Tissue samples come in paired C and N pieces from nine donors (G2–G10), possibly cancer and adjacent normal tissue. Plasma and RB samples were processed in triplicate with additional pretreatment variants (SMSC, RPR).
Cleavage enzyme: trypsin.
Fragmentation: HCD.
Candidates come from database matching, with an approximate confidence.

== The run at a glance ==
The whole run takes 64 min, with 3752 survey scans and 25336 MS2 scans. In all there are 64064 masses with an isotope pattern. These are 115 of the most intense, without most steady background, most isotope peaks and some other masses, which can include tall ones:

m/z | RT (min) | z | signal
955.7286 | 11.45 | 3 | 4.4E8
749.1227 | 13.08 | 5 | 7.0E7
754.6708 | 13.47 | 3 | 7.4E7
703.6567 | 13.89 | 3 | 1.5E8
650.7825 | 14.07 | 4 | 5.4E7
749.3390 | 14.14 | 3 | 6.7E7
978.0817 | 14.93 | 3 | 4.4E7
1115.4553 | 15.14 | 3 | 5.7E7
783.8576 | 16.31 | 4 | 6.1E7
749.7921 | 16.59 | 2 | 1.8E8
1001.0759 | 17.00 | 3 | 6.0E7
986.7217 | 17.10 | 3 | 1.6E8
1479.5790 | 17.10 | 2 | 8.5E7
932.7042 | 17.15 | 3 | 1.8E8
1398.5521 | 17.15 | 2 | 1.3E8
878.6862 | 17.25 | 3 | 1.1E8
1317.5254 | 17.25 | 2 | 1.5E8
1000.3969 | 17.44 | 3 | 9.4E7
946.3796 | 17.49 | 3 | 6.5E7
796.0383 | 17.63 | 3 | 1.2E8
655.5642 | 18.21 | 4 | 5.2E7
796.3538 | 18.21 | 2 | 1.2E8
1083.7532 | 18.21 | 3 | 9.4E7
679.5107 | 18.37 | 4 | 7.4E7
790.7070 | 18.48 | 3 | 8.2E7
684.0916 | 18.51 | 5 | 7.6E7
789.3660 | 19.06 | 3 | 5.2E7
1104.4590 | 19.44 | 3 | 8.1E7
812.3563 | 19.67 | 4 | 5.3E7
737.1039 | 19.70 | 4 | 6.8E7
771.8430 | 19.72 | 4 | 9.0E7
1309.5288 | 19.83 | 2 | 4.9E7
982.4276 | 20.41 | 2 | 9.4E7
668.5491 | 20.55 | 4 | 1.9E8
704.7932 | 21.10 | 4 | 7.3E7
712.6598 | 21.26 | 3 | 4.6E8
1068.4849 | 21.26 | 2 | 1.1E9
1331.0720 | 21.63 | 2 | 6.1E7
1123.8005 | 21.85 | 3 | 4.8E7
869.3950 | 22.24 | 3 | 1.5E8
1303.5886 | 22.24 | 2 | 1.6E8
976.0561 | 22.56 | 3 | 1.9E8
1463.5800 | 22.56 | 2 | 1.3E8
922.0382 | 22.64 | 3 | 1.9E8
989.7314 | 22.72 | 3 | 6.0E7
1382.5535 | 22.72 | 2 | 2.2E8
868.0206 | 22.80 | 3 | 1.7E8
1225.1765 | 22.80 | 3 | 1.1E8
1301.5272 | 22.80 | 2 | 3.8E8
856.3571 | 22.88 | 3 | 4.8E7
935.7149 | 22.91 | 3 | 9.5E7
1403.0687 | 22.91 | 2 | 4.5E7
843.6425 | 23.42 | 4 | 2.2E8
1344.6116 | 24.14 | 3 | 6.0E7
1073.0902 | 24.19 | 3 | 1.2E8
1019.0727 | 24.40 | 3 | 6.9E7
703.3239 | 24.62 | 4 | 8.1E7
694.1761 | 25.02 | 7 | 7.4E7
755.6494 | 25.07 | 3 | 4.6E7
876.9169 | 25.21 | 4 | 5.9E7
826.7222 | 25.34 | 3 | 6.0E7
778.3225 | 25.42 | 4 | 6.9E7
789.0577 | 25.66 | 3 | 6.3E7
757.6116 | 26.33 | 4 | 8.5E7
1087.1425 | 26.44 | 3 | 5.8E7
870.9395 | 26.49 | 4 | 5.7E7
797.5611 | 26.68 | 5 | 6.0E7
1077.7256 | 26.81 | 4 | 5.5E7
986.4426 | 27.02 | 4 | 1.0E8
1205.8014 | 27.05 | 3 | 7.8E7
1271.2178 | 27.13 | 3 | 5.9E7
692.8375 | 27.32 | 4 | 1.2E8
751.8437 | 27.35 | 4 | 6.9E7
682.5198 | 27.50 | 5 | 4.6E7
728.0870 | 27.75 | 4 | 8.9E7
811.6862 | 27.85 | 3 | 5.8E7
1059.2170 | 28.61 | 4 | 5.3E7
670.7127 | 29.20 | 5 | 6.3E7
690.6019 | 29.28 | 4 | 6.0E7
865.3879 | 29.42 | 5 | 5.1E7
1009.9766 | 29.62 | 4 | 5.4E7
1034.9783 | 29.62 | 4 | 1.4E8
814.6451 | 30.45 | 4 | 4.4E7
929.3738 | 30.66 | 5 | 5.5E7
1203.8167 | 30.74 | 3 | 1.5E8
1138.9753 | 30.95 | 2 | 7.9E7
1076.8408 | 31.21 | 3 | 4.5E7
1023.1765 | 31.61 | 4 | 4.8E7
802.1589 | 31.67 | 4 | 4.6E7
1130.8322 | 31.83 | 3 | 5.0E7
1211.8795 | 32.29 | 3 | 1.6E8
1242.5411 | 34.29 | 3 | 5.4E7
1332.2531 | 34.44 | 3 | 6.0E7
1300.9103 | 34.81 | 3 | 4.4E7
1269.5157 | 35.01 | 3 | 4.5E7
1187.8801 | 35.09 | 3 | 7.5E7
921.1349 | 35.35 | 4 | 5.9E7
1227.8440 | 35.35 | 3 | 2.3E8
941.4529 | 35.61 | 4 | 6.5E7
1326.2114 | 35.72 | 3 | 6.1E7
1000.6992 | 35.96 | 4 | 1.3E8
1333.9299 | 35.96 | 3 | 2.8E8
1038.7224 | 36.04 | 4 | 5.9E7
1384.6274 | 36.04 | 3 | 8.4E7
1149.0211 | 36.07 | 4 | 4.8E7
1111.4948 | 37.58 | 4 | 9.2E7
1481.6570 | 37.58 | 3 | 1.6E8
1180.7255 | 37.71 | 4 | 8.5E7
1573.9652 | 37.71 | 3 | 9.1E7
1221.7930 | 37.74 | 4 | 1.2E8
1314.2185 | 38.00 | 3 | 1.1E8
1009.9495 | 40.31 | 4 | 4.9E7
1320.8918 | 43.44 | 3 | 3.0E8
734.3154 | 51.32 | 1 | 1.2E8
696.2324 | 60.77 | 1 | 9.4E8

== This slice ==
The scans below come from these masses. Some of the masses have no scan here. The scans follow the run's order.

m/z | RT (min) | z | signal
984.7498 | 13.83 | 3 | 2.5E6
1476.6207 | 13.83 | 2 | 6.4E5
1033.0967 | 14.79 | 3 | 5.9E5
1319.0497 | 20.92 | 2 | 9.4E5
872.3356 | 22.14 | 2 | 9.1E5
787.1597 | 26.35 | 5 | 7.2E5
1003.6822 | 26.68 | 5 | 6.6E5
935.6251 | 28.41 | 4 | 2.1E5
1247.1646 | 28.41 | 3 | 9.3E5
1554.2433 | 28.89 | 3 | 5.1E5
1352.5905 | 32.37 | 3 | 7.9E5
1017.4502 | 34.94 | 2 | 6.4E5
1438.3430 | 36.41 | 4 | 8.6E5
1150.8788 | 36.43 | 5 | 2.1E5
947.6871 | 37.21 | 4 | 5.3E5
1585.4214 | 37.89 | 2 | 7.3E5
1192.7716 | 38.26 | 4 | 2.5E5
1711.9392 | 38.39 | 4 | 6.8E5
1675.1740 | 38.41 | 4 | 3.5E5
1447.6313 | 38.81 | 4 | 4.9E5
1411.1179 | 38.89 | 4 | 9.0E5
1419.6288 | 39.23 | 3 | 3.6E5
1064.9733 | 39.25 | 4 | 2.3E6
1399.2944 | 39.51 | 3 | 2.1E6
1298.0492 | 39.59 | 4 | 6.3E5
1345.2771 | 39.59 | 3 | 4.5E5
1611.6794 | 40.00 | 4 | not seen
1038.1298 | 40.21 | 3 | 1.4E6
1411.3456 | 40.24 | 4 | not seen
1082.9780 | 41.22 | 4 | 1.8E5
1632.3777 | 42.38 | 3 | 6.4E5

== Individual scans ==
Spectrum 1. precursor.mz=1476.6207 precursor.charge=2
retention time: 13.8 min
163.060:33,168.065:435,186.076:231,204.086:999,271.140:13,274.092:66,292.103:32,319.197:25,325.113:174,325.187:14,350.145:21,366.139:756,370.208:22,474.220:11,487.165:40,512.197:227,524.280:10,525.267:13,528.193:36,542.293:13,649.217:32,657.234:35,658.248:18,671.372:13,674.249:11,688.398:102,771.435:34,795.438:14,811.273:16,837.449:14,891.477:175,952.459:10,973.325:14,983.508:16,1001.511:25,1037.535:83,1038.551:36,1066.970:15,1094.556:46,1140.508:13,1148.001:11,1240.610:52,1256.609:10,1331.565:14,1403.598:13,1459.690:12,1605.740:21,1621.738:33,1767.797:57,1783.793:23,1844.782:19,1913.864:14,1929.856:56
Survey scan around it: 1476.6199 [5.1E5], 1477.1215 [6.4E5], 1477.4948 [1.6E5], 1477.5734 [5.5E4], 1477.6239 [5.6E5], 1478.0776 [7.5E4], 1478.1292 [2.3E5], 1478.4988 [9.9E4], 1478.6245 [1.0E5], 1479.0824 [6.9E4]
Fragment assignments: 319.197 = y3+ +TAK, 271.140 = b3+ +VGN, 370.208 = b4+ +V, 542.293 = b6+ +TA, 524.280 = b6-H2O+, 525.267 = b6-NH3+, 168.065 = HexNAc-2H2O oxonium, 186.076 = HexNAc-H2O oxonium, 204.086 = HexNAc oxonium, 274.092 = NeuAc-H2O oxonium, 292.103 = NeuAc oxonium, 366.139 = HexHexNAc oxonium, 512.197 = HexHexNAcFuc oxonium, 528.193 = Hex2HexNAc oxonium, 657.234 = HexHexNAcNeuAc oxonium, 688.398 = Y0+, 891.477 = Y1+, 1037.535 = Y1+Fuc+, 1094.556 = Y2+, 1240.610 = Y2+Fuc+, 1256.609 = Y3+
Proposed peptide: VGN[Glycan:HexNAc5Hex5Fuc1NeuAc1]VTAK at M+1 (90%)

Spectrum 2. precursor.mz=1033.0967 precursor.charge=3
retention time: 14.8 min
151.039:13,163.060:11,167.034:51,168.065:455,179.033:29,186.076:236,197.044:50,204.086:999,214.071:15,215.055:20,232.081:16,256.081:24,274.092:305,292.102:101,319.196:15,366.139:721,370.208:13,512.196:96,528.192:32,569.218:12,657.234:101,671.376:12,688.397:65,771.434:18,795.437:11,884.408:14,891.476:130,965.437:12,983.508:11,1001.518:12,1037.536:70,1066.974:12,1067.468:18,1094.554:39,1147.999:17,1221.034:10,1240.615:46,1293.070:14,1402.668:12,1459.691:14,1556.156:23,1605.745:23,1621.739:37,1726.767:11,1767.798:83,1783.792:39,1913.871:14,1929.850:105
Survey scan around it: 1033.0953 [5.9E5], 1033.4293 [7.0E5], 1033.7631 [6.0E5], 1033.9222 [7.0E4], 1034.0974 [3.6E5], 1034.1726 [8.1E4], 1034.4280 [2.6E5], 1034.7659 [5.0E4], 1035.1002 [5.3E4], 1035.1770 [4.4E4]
Fragment assignments: -
Proposed peptide: unknown

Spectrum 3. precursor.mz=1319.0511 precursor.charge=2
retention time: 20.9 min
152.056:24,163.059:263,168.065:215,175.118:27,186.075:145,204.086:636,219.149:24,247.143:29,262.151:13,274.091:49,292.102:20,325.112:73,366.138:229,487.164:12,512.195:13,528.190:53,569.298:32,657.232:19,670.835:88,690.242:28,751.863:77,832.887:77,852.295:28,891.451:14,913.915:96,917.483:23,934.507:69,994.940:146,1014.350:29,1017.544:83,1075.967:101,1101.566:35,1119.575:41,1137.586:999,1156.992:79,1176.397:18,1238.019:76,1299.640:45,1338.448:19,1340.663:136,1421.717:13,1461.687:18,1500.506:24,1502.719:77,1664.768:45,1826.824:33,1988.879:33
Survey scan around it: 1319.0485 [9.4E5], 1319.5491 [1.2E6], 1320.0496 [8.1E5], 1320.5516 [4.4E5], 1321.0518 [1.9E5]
Fragment assignments: 175.118 = y1+ +R, 262.151 = y2+ +S, 247.143 = b2+ +FV, 219.149 = a2+, 168.065 = HexNAc-2H2O oxonium, 186.075 = HexNAc-H2O oxonium, 204.086 = HexNAc oxonium, 366.138 = HexHexNAc oxonium, 528.190 = Hex2HexNAc oxonium, 569.298 = Y1++, 670.835 = Y2++, 751.863 = Y3++, 832.887 = Y4++, 913.915 = Y5++, 934.507 = Y0+, 1137.586 = Y1+, 1340.663 = Y2+, 1502.719 = Y3+, 1664.768 = Y4+, 1826.824 = Y5+
Proposed peptide: FVLQNASR, glycosylated (about 1703 Da of glycan, composition uncertain) (90%)

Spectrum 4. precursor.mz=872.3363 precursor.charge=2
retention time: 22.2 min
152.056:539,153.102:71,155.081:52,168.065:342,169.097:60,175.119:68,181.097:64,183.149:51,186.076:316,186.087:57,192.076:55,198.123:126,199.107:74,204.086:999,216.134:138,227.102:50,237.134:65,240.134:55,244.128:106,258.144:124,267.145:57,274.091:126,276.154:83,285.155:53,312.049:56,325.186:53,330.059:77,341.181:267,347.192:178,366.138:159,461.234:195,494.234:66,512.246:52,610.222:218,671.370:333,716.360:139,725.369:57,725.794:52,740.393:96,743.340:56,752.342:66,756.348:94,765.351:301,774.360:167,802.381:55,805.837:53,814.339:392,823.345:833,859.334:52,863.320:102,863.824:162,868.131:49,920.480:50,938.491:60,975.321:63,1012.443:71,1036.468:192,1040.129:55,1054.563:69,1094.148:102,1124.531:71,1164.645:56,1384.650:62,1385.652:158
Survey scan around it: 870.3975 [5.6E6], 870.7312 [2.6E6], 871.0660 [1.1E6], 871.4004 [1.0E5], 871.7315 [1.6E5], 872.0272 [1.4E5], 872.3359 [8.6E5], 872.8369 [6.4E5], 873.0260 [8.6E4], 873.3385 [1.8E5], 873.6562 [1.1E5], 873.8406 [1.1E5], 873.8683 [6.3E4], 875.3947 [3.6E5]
Fragment assignments: 276.154 = y2+ +EK, 347.192 = y3+ +A, 461.234 = y4+ +N, 671.370 = y6+ +PL, 1036.468 = y9+ +PTS[Phospho], 216.134 = b2+ +KS, 258.144 = y2-H2O+, 740.393 = y7-H3PO4+, 938.491 = y9-H3PO4+, 198.123 = b2-H2O+, 199.107 = b2-NH3+, 285.155 = b3-H3PO4+, 610.222 = b6-H3PO4+, 975.321 = b9-H3PO4+, 823.345 = precursor-H3PO4++, 863.320 = precursor-H2O++, 863.824 = precursor-NH3++, 325.186 = PLN internal
Proposed peptide: KSS[Phospho]TGS[Phospho]PTS[Phospho]PLNAEK (70%); else KSST[Phospho]GS[Phospho]PTS[Phospho]PLNAEK (10%); else KS[Phospho]STGS[Phospho]PTS[Phospho]PLNAEK (10%)

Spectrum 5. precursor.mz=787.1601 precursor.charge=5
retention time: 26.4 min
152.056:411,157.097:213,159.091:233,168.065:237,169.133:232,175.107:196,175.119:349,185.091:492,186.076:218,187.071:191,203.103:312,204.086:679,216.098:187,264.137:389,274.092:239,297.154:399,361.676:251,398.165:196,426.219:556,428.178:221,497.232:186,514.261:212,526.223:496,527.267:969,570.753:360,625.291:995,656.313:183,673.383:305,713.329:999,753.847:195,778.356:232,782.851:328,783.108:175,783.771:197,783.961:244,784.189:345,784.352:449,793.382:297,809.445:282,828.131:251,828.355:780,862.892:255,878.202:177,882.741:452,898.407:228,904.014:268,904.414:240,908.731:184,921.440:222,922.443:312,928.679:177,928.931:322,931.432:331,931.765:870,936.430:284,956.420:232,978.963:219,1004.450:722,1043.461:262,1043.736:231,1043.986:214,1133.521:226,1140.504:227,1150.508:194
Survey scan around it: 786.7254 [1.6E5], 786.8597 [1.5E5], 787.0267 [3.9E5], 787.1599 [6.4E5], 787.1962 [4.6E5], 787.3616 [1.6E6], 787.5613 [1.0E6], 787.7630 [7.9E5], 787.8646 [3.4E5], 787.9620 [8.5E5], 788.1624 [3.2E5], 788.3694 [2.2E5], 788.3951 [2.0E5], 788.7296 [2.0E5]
Fragment assignments: 175.119 = y1+ +R, 426.219 = y4+ +GGH, 527.267 = y5+ +T, 264.137 = y5++, 656.313 = y6+ +E, 713.329 = y7+ +G, 828.355 = y8+ +D, 956.420 = y9+ +Q, 1043.461 = y10+ +S, 1140.504 = y11+ +P, 570.753 = y11++, 928.931 = y18++, 1004.450 = y28+++, 497.232 = b6+, 625.291 = b7+ +Q, 793.382 = b9+ +PA, 921.440 = b10+ +Q, 1133.521 = b12+ +PN[Deamidated], 931.432 = b27+++, 904.414 = b10-NH3+, 169.133 = a2+, 157.097 = SP-CO internal, 185.091 = SP internal, 187.071 = GE internal, 216.098 = SQ internal, 297.154 = QPA internal, 398.165 = QPN[Deamidated]G internal, 428.178 = PSQD internal, 526.223 = PGGGEQ internal, 159.091 = W immonium, 931.765 = b27+++ M+1
Proposed peptide: VPGGGEQPAQPN[Deamidated]GWQYHSPSRPGSTAFPSQDGETGGHR (85%); else something unlisted (15%)

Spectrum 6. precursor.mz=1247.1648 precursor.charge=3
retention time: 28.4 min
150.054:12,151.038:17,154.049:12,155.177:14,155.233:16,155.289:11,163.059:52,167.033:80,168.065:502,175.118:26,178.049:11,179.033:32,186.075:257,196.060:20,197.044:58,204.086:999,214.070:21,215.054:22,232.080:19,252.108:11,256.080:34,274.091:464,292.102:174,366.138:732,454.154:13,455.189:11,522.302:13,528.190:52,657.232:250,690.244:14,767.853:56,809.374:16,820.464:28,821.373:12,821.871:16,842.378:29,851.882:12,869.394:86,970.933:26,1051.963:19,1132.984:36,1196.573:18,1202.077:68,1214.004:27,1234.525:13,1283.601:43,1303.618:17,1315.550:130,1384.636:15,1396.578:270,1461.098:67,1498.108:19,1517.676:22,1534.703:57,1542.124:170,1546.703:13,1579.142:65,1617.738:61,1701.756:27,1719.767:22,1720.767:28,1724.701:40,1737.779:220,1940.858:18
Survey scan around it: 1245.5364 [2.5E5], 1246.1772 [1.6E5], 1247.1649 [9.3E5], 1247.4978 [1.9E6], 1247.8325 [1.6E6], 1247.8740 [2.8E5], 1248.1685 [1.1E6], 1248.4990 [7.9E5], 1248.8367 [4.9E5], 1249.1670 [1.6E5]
Fragment assignments: 175.118 = y1+ +R, 522.302 = y4+ +SIF, 820.464 = y7+ +GQI, 1196.573 = y10+ +C[Carbamidomethyl]SE, 1283.601 = y11+ +S, 252.108 = b2+ +NH, 168.065 = HexNAc-2H2O oxonium, 186.075 = HexNAc-H2O oxonium, 204.086 = HexNAc oxonium, 274.091 = NeuAc-H2O oxonium, 292.102 = NeuAc oxonium, 366.138 = HexHexNAc oxonium, 528.190 = Hex2HexNAc oxonium, 657.232 = HexHexNAcNeuAc oxonium, 767.853 = Y0++, 869.394 = Y1++, 970.933 = Y2++, 1051.963 = Y3++, 1132.984 = Y4++, 1214.004 = Y5++, 1534.703 = Y0+, 1737.779 = Y1+, 1940.858 = Y2+
Proposed peptide: N[Glycan:HexNAc4Hex5NeuAc2]HSC[Carbamidomethyl]SEGQISIFR (90%)

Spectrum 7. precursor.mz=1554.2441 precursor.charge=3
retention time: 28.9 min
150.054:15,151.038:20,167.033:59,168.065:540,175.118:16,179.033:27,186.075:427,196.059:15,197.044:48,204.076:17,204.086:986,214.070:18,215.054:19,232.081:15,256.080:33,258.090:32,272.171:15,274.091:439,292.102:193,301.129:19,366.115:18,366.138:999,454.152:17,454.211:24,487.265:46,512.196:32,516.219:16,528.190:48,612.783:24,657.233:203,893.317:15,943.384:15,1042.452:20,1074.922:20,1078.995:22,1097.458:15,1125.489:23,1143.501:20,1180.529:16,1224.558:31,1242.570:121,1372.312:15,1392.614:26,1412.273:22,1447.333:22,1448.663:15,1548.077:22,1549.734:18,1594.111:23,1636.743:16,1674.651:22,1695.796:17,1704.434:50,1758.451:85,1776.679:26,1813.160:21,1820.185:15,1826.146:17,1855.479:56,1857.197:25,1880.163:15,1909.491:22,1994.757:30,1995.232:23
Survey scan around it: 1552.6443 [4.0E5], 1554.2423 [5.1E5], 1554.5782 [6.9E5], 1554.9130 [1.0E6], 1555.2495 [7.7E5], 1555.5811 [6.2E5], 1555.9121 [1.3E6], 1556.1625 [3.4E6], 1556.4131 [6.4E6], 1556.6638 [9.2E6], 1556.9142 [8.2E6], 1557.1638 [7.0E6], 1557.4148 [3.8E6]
Fragment assignments: -
Proposed peptide: unassigned

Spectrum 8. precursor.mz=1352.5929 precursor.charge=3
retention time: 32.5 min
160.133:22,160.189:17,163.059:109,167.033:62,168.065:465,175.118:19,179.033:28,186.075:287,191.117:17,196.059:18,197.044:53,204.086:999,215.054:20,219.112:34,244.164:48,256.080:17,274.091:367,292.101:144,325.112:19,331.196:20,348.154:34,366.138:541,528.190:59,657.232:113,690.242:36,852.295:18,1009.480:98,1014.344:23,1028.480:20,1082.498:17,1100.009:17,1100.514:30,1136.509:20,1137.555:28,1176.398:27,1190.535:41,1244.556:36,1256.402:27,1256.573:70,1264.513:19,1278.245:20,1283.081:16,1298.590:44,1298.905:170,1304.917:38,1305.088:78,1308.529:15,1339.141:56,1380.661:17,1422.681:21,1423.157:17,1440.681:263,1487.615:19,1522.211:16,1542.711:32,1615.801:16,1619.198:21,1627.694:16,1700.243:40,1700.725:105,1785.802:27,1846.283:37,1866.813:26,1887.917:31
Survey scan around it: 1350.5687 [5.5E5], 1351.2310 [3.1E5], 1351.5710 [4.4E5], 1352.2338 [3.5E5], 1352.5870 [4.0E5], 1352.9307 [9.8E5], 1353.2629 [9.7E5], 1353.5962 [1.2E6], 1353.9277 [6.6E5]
Fragment assignments: 244.164 = y2+ +PK, 331.196 = y3+ +S, 1009.480 = y9+, 1887.917 = y16+, 219.112 = b2+ +FA, 348.154 = b3+ +E, 1100.009 = y20-H2O++, 1100.514 = y20-NH3++, 191.117 = a2+, 168.065 = HexNAc-2H2O oxonium, 186.075 = HexNAc-H2O oxonium, 204.086 = HexNAc oxonium, 366.138 = HexHexNAc oxonium, 528.190 = Hex2HexNAc oxonium, 1028.480 = Y2+++, 1082.498 = Y3+++, 1136.509 = Y4+++, 1190.535 = Y5+++, 1339.141 = Y0++, 1440.681 = Y1++
Proposed peptide: FAEINGSALC[Carbamidomethyl]SYNLKPSEYTTSPK, glycosylated (about 1378 Da of glycan, composition uncertain) (90%)

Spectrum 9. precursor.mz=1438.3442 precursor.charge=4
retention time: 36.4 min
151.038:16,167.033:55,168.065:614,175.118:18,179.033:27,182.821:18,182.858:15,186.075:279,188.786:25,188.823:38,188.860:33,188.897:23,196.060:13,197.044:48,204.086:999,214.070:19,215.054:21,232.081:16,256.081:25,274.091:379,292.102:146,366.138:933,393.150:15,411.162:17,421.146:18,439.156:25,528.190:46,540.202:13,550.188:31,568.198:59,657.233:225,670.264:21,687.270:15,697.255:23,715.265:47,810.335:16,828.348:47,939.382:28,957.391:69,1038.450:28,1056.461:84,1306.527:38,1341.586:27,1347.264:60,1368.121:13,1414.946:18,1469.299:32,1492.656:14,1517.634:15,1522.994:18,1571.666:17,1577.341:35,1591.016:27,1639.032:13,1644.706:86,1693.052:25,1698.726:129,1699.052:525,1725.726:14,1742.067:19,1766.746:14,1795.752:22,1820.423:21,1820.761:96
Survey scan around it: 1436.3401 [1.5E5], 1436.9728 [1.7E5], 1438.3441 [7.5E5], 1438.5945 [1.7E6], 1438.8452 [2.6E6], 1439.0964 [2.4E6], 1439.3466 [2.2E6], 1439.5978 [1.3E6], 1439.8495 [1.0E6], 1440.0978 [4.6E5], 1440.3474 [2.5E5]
Fragment assignments: 175.118 = y1+ +R, 439.156 = b4+, 568.198 = b5+ +E, 715.265 = b6+ +F, 828.348 = b7+ +L, 957.391 = b8+ +E, 1056.461 = b9+ +V, 1725.726 = b15+, 421.146 = b4-H2O+, 550.188 = b5-H2O+, 697.255 = b6-H2O+, 810.335 = b7-H2O+, 939.382 = b8-H2O+, 1038.450 = b9-H2O+, 1492.656 = b27-H2O++, 411.162 = a4+, 540.202 = a5+, 687.270 = a6+, 168.065 = HexNAc-2H2O oxonium, 186.075 = HexNAc-H2O oxonium, 204.086 = HexNAc oxonium, 274.091 = NeuAc-H2O oxonium, 292.102 = NeuAc oxonium, 366.138 = HexHexNAc oxonium, 528.190 = Hex2HexNAc oxonium, 657.233 = HexHexNAcNeuAc oxonium, 1347.264 = Y1+++, 1414.946 = Y2+++, 670.264 = PEAQED internal
Proposed peptide: EGDHEFLEVPEAQEDVEATFPVHQPGN[Glycan:HexNAc4Hex5NeuAc1]YSC[Carbamidomethyl]SYR (90%)

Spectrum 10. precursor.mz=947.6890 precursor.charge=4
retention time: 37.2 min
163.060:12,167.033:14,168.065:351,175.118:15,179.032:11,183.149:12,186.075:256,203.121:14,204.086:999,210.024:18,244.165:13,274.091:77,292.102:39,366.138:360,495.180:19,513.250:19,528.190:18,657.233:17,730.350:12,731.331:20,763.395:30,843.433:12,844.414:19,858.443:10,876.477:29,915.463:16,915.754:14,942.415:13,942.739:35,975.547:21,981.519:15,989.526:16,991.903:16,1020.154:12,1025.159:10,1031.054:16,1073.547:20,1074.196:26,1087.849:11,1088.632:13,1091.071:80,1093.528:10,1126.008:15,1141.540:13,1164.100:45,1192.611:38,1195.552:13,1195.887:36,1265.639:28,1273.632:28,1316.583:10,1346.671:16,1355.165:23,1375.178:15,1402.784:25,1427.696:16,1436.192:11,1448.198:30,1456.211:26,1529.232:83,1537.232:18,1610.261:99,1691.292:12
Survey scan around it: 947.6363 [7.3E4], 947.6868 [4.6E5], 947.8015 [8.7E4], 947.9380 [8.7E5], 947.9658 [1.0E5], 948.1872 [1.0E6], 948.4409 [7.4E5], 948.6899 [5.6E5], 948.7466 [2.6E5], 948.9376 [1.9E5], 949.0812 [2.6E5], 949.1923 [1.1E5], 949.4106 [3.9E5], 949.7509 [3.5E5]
Fragment assignments: 175.118 = y1+ +R, 513.250 = y4+ +SHN, 763.395 = y6+ +HL, 876.477 = y7+ +L, 975.547 = y8+ +V, 1088.632 = y9+ +L, 1402.784 = y12+ +SNL, 168.065 = HexNAc-2H2O oxonium, 186.075 = HexNAc-H2O oxonium, 204.086 = HexNAc oxonium, 366.138 = HexHexNAc oxonium, 528.190 = Hex2HexNAc oxonium, 989.526 = Y0++, 1091.071 = Y1++, 1164.100 = Y1+Fuc++, 1192.611 = Y2++, 1265.639 = Y2+Fuc++, 1273.632 = Y3++
Proposed peptide: NSFNISNLLVLHLSHNR with an N-glycan of about 1810 Da, composition not settled (90%)

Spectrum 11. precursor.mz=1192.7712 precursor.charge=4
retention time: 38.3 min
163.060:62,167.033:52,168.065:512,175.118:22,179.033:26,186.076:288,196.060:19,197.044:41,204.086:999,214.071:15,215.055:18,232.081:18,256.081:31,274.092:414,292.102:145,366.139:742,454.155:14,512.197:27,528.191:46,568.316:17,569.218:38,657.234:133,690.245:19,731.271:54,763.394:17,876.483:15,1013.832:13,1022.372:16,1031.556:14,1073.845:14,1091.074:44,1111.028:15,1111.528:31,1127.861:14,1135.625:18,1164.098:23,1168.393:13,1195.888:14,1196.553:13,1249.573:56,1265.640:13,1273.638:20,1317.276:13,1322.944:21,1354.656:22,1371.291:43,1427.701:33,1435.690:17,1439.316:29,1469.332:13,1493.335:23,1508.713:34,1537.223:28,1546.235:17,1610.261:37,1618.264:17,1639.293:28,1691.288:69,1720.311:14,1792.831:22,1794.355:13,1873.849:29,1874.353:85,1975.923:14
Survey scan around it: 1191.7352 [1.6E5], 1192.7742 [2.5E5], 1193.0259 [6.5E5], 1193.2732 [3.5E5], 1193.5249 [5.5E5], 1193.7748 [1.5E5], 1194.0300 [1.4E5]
Fragment assignments: -
Proposed peptide: unknown

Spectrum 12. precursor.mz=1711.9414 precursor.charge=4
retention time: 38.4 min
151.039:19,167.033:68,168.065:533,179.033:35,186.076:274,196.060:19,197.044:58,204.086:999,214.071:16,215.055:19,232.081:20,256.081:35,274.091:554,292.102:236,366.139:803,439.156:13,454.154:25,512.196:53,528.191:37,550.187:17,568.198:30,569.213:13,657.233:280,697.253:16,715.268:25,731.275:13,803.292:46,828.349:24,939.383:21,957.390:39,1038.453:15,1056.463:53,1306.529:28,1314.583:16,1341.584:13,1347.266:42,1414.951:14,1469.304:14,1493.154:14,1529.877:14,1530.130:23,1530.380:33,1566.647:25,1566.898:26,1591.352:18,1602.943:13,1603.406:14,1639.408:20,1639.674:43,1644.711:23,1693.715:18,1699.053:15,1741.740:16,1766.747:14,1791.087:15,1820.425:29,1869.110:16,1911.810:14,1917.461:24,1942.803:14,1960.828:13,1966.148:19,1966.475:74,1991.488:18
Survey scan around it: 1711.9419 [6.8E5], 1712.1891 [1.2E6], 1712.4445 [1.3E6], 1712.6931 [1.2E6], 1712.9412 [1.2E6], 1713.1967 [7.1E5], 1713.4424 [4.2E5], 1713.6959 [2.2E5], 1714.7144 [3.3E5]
Fragment assignments: -
Proposed peptide: no confident match

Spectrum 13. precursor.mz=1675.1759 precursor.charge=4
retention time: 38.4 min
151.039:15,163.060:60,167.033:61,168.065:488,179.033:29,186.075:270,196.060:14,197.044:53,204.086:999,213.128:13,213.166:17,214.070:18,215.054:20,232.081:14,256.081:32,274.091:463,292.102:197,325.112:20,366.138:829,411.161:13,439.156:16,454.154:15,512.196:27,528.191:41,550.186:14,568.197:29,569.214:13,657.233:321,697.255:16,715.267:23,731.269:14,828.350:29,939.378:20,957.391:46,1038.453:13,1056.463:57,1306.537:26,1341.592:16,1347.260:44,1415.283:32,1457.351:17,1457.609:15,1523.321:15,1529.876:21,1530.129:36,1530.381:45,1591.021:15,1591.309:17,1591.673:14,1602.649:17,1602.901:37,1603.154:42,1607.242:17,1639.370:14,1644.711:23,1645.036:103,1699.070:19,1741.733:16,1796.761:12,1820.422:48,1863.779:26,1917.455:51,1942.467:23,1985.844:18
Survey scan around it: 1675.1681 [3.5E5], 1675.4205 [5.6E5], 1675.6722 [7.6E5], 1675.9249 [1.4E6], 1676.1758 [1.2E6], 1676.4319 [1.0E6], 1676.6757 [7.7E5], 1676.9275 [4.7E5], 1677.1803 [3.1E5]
Fragment assignments: -
Proposed peptide: not identified

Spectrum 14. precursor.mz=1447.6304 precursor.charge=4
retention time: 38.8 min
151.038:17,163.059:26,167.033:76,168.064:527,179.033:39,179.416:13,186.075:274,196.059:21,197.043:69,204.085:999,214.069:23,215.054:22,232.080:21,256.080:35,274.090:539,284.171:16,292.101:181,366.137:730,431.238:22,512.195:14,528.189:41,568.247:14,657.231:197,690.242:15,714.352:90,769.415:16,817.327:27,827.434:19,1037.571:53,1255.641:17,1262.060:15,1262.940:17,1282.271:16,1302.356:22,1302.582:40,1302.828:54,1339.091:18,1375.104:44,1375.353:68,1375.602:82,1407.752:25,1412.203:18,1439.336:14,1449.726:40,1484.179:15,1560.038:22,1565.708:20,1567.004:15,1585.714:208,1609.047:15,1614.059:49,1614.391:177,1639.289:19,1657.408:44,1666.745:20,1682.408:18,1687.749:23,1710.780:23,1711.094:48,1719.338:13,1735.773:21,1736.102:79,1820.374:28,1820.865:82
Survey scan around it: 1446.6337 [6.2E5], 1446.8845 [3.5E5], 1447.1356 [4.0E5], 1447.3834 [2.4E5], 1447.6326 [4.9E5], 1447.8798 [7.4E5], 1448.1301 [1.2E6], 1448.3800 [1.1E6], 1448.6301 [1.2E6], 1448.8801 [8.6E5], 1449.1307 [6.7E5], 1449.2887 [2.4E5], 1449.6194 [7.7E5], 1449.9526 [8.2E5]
Fragment assignments: -
Proposed peptide: no confident match

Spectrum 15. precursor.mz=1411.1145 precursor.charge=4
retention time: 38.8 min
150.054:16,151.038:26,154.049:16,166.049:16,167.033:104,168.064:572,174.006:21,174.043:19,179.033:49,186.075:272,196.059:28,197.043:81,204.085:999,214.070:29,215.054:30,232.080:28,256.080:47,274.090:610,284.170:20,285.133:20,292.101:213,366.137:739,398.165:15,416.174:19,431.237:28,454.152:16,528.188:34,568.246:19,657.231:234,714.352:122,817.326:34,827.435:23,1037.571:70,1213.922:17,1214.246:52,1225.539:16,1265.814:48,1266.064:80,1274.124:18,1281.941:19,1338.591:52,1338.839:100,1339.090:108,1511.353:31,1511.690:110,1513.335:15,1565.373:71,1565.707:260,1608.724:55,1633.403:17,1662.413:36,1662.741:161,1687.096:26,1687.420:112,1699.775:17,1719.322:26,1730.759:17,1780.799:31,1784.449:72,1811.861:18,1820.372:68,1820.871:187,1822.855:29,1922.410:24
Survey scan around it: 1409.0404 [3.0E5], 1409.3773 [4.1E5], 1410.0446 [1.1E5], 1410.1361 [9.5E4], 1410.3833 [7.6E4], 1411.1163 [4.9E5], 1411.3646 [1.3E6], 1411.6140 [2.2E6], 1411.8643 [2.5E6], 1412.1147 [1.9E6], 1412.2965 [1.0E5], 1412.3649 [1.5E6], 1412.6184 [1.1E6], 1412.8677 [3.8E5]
Fragment assignments: -
Proposed peptide: unknown

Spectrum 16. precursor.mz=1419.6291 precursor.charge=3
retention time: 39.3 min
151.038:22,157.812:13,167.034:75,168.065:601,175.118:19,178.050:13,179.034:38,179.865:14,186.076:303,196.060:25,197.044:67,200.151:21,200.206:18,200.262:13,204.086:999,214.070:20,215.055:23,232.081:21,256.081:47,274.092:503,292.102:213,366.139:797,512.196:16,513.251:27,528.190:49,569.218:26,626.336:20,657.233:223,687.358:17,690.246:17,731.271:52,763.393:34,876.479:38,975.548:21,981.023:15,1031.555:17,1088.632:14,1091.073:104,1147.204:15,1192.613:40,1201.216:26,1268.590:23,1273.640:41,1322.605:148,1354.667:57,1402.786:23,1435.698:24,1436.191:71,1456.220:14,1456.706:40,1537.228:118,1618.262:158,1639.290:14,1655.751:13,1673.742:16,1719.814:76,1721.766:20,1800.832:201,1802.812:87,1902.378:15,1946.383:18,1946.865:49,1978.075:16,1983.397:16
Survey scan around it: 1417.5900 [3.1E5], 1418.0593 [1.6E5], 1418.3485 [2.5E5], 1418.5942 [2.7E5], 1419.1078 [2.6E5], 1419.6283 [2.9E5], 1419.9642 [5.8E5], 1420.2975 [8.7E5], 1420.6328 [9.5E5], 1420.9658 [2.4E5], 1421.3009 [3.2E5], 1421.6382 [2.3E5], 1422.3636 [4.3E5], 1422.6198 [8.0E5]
Fragment assignments: 175.118 = y1+ +R, 513.251 = y4+ +SHN, 626.336 = y5+ +L, 763.393 = y6+ +H, 876.479 = y7+ +L, 975.548 = y8+ +V, 1088.632 = y9+ +L, 1402.786 = y12+ +SNL, 168.065 = HexNAc-2H2O oxonium, 186.076 = HexNAc-H2O oxonium, 204.086 = HexNAc oxonium, 274.092 = NeuAc-H2O oxonium, 292.102 = NeuAc oxonium, 366.139 = HexHexNAc oxonium, 528.190 = Hex2HexNAc oxonium, 657.233 = HexHexNAcNeuAc oxonium, 1091.073 = Y1++, 1192.613 = Y2++, 1273.640 = Y3++, 1354.667 = Y4++, 1435.698 = Y5++, 1978.075 = Y0+, 1436.191 = Y5++ M+1
Proposed peptide: NSFNISNLLVLHLSHNR carrying about 2279 Da of N-glycan of unsettled composition (90%)

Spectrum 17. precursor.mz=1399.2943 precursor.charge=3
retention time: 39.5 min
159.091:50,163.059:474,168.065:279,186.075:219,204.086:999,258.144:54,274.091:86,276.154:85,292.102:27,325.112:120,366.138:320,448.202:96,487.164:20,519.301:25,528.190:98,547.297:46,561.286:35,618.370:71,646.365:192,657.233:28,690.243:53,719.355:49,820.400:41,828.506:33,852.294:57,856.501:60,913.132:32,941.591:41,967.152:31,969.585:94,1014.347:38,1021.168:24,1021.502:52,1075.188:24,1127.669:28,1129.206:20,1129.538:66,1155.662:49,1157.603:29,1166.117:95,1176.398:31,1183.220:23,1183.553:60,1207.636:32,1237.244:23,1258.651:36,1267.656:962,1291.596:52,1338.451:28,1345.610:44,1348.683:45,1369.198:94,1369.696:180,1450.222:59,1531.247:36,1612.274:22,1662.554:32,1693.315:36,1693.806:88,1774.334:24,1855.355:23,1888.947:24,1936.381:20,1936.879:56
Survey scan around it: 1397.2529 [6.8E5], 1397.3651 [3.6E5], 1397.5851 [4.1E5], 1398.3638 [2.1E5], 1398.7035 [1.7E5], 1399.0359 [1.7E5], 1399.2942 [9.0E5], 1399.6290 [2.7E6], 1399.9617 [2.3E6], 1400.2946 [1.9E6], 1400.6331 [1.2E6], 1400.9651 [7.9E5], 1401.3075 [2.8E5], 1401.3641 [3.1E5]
Fragment assignments: 276.154 = y2+ +EK, 448.202 = y4+ +GD, 561.286 = y5+ +I, 719.355 = y7+ +GT, 820.400 = y8+ +T, 547.297 = b4+, 646.365 = b5+ +V, 856.501 = b7+ +PI, 969.585 = b8+ +L, 1155.662 = b9+ +W, 258.144 = y2-H2O+, 519.301 = a4+, 618.370 = a5+, 828.506 = a7+, 941.591 = a8+, 1127.669 = a9+, 168.065 = HexNAc-2H2O oxonium, 186.075 = HexNAc-H2O oxonium, 204.086 = HexNAc oxonium, 366.138 = HexHexNAc oxonium, 528.190 = Hex2HexNAc oxonium, 913.132 = Y2+++, 967.152 = Y3+++, 1021.168 = Y4+++, 1075.188 = Y5+++, 1166.117 = Y0++, 1267.656 = Y1++, 1369.198 = Y2++, 1450.222 = Y3++, 1531.247 = Y4++, 1612.274 = Y5++, 159.091 = W immonium, 1021.502 = Y4+++ M+1, 1369.696 = Y2++ M+1
Proposed peptide: RNYIVPILWLNETGTIGDEK with an N-glycan of about 1865 Da, composition not settled (90%)

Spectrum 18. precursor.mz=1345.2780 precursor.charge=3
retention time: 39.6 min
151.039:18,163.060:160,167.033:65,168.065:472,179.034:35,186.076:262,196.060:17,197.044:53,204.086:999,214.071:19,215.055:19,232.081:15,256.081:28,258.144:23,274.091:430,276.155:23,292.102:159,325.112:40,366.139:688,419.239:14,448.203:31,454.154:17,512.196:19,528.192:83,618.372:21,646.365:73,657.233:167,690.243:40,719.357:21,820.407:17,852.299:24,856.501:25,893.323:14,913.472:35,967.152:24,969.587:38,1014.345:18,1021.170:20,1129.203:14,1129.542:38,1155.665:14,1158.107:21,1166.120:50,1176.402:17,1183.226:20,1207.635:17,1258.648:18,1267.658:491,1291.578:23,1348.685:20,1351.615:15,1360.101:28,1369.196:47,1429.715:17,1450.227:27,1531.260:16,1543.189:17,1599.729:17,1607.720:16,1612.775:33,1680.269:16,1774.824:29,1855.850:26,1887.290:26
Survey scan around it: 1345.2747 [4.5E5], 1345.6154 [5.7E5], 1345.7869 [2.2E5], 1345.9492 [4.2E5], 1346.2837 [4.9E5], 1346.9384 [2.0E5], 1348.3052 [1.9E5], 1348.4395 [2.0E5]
Fragment assignments: 276.155 = y2+ +EK, 448.203 = y4+ +GD, 719.357 = y7+ +GTI, 820.407 = y8+ +T, 646.365 = b5+, 856.501 = b7+ +PI, 969.587 = b8+ +L, 1155.665 = b9+ +W, 258.144 = y2-H2O+, 618.372 = a5+, 168.065 = HexNAc-2H2O oxonium, 186.076 = HexNAc-H2O oxonium, 204.086 = HexNAc oxonium, 366.139 = HexHexNAc oxonium, 528.192 = Hex2HexNAc oxonium, 967.152 = Y3+++, 1021.170 = Y4+++, 1166.120 = Y0++, 1267.658 = Y1++, 1369.196 = Y2++, 1450.227 = Y3++, 1531.260 = Y4++
Proposed peptide: RNYIVPILWLNETGTIGDEK with an N-glycan of about 1703 Da, composition not settled (90%)

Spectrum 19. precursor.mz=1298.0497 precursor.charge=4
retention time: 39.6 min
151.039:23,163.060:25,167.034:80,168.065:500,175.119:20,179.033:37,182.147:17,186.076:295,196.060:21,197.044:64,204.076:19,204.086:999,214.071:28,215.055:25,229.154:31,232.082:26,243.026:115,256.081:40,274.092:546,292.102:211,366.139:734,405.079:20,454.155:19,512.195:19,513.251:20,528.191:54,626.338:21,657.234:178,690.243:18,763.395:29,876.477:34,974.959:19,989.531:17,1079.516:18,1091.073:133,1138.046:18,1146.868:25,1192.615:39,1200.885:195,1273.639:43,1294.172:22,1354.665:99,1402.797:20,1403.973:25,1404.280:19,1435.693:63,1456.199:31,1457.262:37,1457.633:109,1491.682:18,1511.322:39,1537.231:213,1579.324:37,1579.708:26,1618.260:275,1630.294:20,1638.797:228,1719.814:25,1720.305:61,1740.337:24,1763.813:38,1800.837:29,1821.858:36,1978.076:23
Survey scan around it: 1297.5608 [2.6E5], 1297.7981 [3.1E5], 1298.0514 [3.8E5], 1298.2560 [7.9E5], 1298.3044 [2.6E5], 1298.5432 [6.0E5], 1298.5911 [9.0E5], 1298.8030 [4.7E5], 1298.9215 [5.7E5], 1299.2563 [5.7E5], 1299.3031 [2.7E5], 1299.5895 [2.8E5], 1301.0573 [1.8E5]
Fragment assignments: 175.119 = y1+ +R, 513.251 = y4+ +SHN, 626.338 = y5+ +L, 763.395 = y6+ +H, 876.477 = y7+ +L, 1402.797 = y12+, 168.065 = HexNAc-2H2O oxonium, 186.076 = HexNAc-H2O oxonium, 204.086 = HexNAc oxonium, 274.092 = NeuAc-H2O oxonium, 292.102 = NeuAc oxonium, 366.139 = HexHexNAc oxonium, 512.195 = HexHexNAcFuc oxonium, 528.191 = Hex2HexNAc oxonium, 657.234 = HexHexNAcNeuAc oxonium, 989.531 = Y0++, 1091.073 = Y1++, 1192.615 = Y2++, 1273.639 = Y3++, 1354.665 = Y4++, 1435.693 = Y5++, 1978.076 = Y0+
Proposed peptide: NSFN[Glycan:HexNAc6Hex6Fuc1NeuAc3]ISNLLVLHLSHNR at M+1 (90%)

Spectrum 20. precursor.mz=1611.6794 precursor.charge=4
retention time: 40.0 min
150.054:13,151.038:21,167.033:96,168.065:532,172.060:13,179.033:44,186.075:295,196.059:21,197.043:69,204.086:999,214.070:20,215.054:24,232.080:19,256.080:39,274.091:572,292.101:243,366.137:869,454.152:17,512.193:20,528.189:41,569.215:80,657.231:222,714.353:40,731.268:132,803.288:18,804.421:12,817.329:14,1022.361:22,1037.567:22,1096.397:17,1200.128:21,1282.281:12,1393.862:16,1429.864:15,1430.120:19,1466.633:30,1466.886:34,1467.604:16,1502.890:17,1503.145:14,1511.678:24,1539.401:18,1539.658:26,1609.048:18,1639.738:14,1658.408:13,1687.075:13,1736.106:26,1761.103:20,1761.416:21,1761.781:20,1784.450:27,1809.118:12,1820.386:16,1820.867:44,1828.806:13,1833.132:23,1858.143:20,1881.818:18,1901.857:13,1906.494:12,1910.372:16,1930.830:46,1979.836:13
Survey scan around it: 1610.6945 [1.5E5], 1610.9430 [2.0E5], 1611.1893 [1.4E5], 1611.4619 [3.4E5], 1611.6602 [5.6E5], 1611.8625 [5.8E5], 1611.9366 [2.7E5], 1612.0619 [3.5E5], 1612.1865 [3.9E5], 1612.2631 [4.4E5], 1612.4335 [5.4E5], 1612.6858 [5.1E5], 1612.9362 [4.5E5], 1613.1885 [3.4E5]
Fragment assignments: -
Proposed peptide: none found

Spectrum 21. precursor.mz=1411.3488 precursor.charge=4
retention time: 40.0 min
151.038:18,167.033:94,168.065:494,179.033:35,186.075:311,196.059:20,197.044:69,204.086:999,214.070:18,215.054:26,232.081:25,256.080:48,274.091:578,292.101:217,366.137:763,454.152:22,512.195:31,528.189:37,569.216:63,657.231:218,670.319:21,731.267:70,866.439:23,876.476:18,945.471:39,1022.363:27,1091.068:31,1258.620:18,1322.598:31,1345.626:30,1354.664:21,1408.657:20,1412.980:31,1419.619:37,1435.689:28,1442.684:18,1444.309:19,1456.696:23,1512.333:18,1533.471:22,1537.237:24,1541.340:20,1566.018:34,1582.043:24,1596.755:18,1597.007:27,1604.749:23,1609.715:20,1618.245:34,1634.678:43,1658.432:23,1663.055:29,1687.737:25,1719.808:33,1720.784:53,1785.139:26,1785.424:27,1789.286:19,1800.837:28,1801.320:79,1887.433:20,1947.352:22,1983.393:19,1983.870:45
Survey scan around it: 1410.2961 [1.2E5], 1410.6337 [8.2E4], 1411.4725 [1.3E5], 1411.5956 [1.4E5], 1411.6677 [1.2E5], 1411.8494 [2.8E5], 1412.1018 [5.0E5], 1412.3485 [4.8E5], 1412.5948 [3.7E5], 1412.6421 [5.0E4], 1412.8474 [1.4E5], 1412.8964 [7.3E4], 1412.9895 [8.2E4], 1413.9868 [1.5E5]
Fragment assignments: -
Proposed peptide: no peptide assigned

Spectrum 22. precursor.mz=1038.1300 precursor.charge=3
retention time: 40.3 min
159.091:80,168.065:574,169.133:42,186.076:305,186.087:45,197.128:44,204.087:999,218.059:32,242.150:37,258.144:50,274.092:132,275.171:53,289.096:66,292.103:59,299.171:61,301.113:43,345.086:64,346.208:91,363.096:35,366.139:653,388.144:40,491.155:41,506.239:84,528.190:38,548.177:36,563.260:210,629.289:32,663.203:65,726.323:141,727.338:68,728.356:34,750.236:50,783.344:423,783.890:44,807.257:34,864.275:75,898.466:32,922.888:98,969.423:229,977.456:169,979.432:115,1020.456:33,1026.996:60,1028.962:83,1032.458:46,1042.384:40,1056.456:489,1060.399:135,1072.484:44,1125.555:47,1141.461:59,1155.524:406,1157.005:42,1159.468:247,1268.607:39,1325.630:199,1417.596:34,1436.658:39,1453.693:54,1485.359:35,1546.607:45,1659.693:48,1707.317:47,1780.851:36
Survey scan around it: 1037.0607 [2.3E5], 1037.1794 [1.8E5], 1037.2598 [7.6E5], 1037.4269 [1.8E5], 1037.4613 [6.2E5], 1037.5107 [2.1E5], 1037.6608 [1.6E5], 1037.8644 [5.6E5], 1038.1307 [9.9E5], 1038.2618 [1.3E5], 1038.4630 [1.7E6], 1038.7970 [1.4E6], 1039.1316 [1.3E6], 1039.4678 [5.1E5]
Fragment assignments: 275.171 = y2+ +QK, 346.208 = y3+ +A, 506.239 = y4+ +C[Carbamidomethyl], 563.260 = y5+ +G, 726.323 = y6+ +Y, 783.344 = y7+ +G, 969.423 = y8+ +W, 1056.456 = y9+ +S, 1155.524 = y10+ +V, 1268.607 = y11+ +I, 1325.630 = y12+ +G, 1453.693 = y13+ +Q, 783.890 = y14++ +L, 977.456 = y18++, 1026.996 = y19++ +V, 363.096 = b3+ +DSC[Carbamidomethyl], 491.155 = b4+ +Q, 548.177 = b5+ +G, 663.203 = b6+ +D, 750.236 = b7+ +S, 807.257 = b8+ +G, 864.275 = b9+ +G, 1060.399 = b11+ +PV, 1159.468 = b12+ +V, 1546.607 = b16+, 1659.693 = b17+ +L, 258.144 = y2-NH3+, 1436.658 = y13-NH3+, 345.086 = b3-H2O+, 1042.384 = b11-H2O+, 1141.461 = b12-H2O+, 1032.458 = precursor-NH3+++, 169.133 = PV-CO internal, 186.087 = QG internal, 197.128 = PV internal, 218.059 = GC[Carbamidomethyl] internal, 242.150 = LQ internal, 289.096 = C[Carbamidomethyl]Q internal, 299.171 = LQG internal, 301.113 = QGD internal, 388.144 = QGDS internal, 159.091 = W immonium
Proposed peptide: DSC[Carbamidomethyl]QGDSGGPVVSNGELQGIVSWGYGC[Carbamidomethyl]AQK (99%)

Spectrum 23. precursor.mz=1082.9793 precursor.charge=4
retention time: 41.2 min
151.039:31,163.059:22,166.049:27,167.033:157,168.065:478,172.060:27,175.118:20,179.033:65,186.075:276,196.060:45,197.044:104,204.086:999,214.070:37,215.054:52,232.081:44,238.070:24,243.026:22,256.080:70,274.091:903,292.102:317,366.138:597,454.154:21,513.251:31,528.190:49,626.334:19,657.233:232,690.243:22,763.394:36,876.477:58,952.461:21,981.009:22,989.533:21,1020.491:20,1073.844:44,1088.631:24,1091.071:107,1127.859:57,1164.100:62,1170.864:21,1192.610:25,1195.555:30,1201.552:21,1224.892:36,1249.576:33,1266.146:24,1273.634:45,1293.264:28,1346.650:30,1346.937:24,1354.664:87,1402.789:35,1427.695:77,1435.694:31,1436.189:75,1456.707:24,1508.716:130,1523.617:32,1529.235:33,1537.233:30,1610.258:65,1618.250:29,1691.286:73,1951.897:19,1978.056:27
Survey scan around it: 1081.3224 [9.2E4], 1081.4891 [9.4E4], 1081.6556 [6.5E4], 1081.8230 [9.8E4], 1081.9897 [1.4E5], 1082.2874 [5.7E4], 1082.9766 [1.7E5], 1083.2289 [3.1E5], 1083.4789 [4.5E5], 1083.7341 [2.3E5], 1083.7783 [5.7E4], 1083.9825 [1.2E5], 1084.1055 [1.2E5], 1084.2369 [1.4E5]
Fragment assignments: 175.118 = y1+ +R, 513.251 = y4+ +SHN, 626.334 = y5+ +L, 763.394 = y6+ +H, 876.477 = y7+ +L, 1088.631 = y9+ +LV, 1402.789 = y12+ +SNL, 168.065 = HexNAc-2H2O oxonium, 186.075 = HexNAc-H2O oxonium, 204.086 = HexNAc oxonium, 274.091 = NeuAc-H2O oxonium, 292.102 = NeuAc oxonium, 366.138 = HexHexNAc oxonium, 528.190 = Hex2HexNAc oxonium, 657.233 = HexHexNAcNeuAc oxonium, 989.533 = Y0++, 1091.071 = Y1++, 1164.100 = Y1+Fuc++, 1192.610 = Y2++, 1273.634 = Y3++, 1354.664 = Y4++, 1435.694 = Y5++, 1978.056 = Y0+, 1436.189 = Y5++ M+1
Proposed peptide: NSFN[Glycan:HexNAc4Hex5Fuc1NeuAc2]ISNLLVLHLSHNR (90%)

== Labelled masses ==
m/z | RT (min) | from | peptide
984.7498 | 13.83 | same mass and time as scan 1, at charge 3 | VGN[Glycan:HexNAc5Hex5Fuc1NeuAc1]VTAK at M+1
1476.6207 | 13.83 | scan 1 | VGN[Glycan:HexNAc5Hex5Fuc1NeuAc1]VTAK at M+1
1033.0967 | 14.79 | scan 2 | unknown
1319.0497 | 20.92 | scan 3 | FVLQNASR carrying about 1703 Da of N-glycan of unsettled composition
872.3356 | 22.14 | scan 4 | KSS[Phospho]TGS[Phospho]PTS[Phospho]PLNAEK (site uncertain)
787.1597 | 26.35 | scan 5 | VPGGGEQPAQPN[Deamidated]GWQYHSPSRPGSTAFPSQDGETGGHR
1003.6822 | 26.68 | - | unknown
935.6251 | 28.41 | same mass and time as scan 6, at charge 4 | N[Glycan:HexNAc4Hex5NeuAc2]HSC[Carbamidomethyl]SEGQISIFR
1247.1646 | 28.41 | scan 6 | N[Glycan:HexNAc4Hex5NeuAc2]HSC[Carbamidomethyl]SEGQISIFR
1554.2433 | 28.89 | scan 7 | unknown
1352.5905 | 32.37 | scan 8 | FAEINGSALC[Carbamidomethyl]SYNLKPSEYTTSPK with an N-glycan of about 1378 Da, composition not settled
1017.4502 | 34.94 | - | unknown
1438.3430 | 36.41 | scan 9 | EGDHEFLEVPEAQEDVEATFPVHQPGN[Glycan:HexNAc4Hex5NeuAc1]YSC[Carbamidomethyl]SYR
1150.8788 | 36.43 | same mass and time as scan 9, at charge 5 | EGDHEFLEVPEAQEDVEATFPVHQPGN[Glycan:HexNAc4Hex5NeuAc1]YSC[Carbamidomethyl]SYR
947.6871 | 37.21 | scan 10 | NSFNISNLLVLHLSHNR plus an N-glycan near 1810 Da; its composition is open
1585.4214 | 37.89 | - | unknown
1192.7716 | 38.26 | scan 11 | unknown
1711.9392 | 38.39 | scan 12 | unknown
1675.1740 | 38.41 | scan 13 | unknown
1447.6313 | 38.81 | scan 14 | unknown
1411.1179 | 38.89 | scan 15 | unknown
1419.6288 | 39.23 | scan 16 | NSFNISNLLVLHLSHNR plus an N-glycan near 2279 Da; its composition is open
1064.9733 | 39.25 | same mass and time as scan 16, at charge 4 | NSFNISNLLVLHLSHNR with an N-glycan of about 2279 Da, composition not settled
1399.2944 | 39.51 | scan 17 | RNYIVPILWLNETGTIGDEK, glycosylated (about 1865 Da of glycan, composition uncertain)
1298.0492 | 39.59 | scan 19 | NSFN[Glycan:HexNAc6Hex6Fuc1NeuAc3]ISNLLVLHLSHNR at M+1
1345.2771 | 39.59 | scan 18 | RNYIVPILWLNETGTIGDEK with an N-glycan of about 1703 Da, composition not settled
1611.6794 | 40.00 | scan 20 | unknown
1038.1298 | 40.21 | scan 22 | DSC[Carbamidomethyl]QGDSGGPVVSNGELQGIVSWGYGC[Carbamidomethyl]AQK
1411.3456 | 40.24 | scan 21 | unknown
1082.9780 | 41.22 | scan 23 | NSFN[Glycan:HexNAc4Hex5Fuc1NeuAc2]ISNLLVLHLSHNR
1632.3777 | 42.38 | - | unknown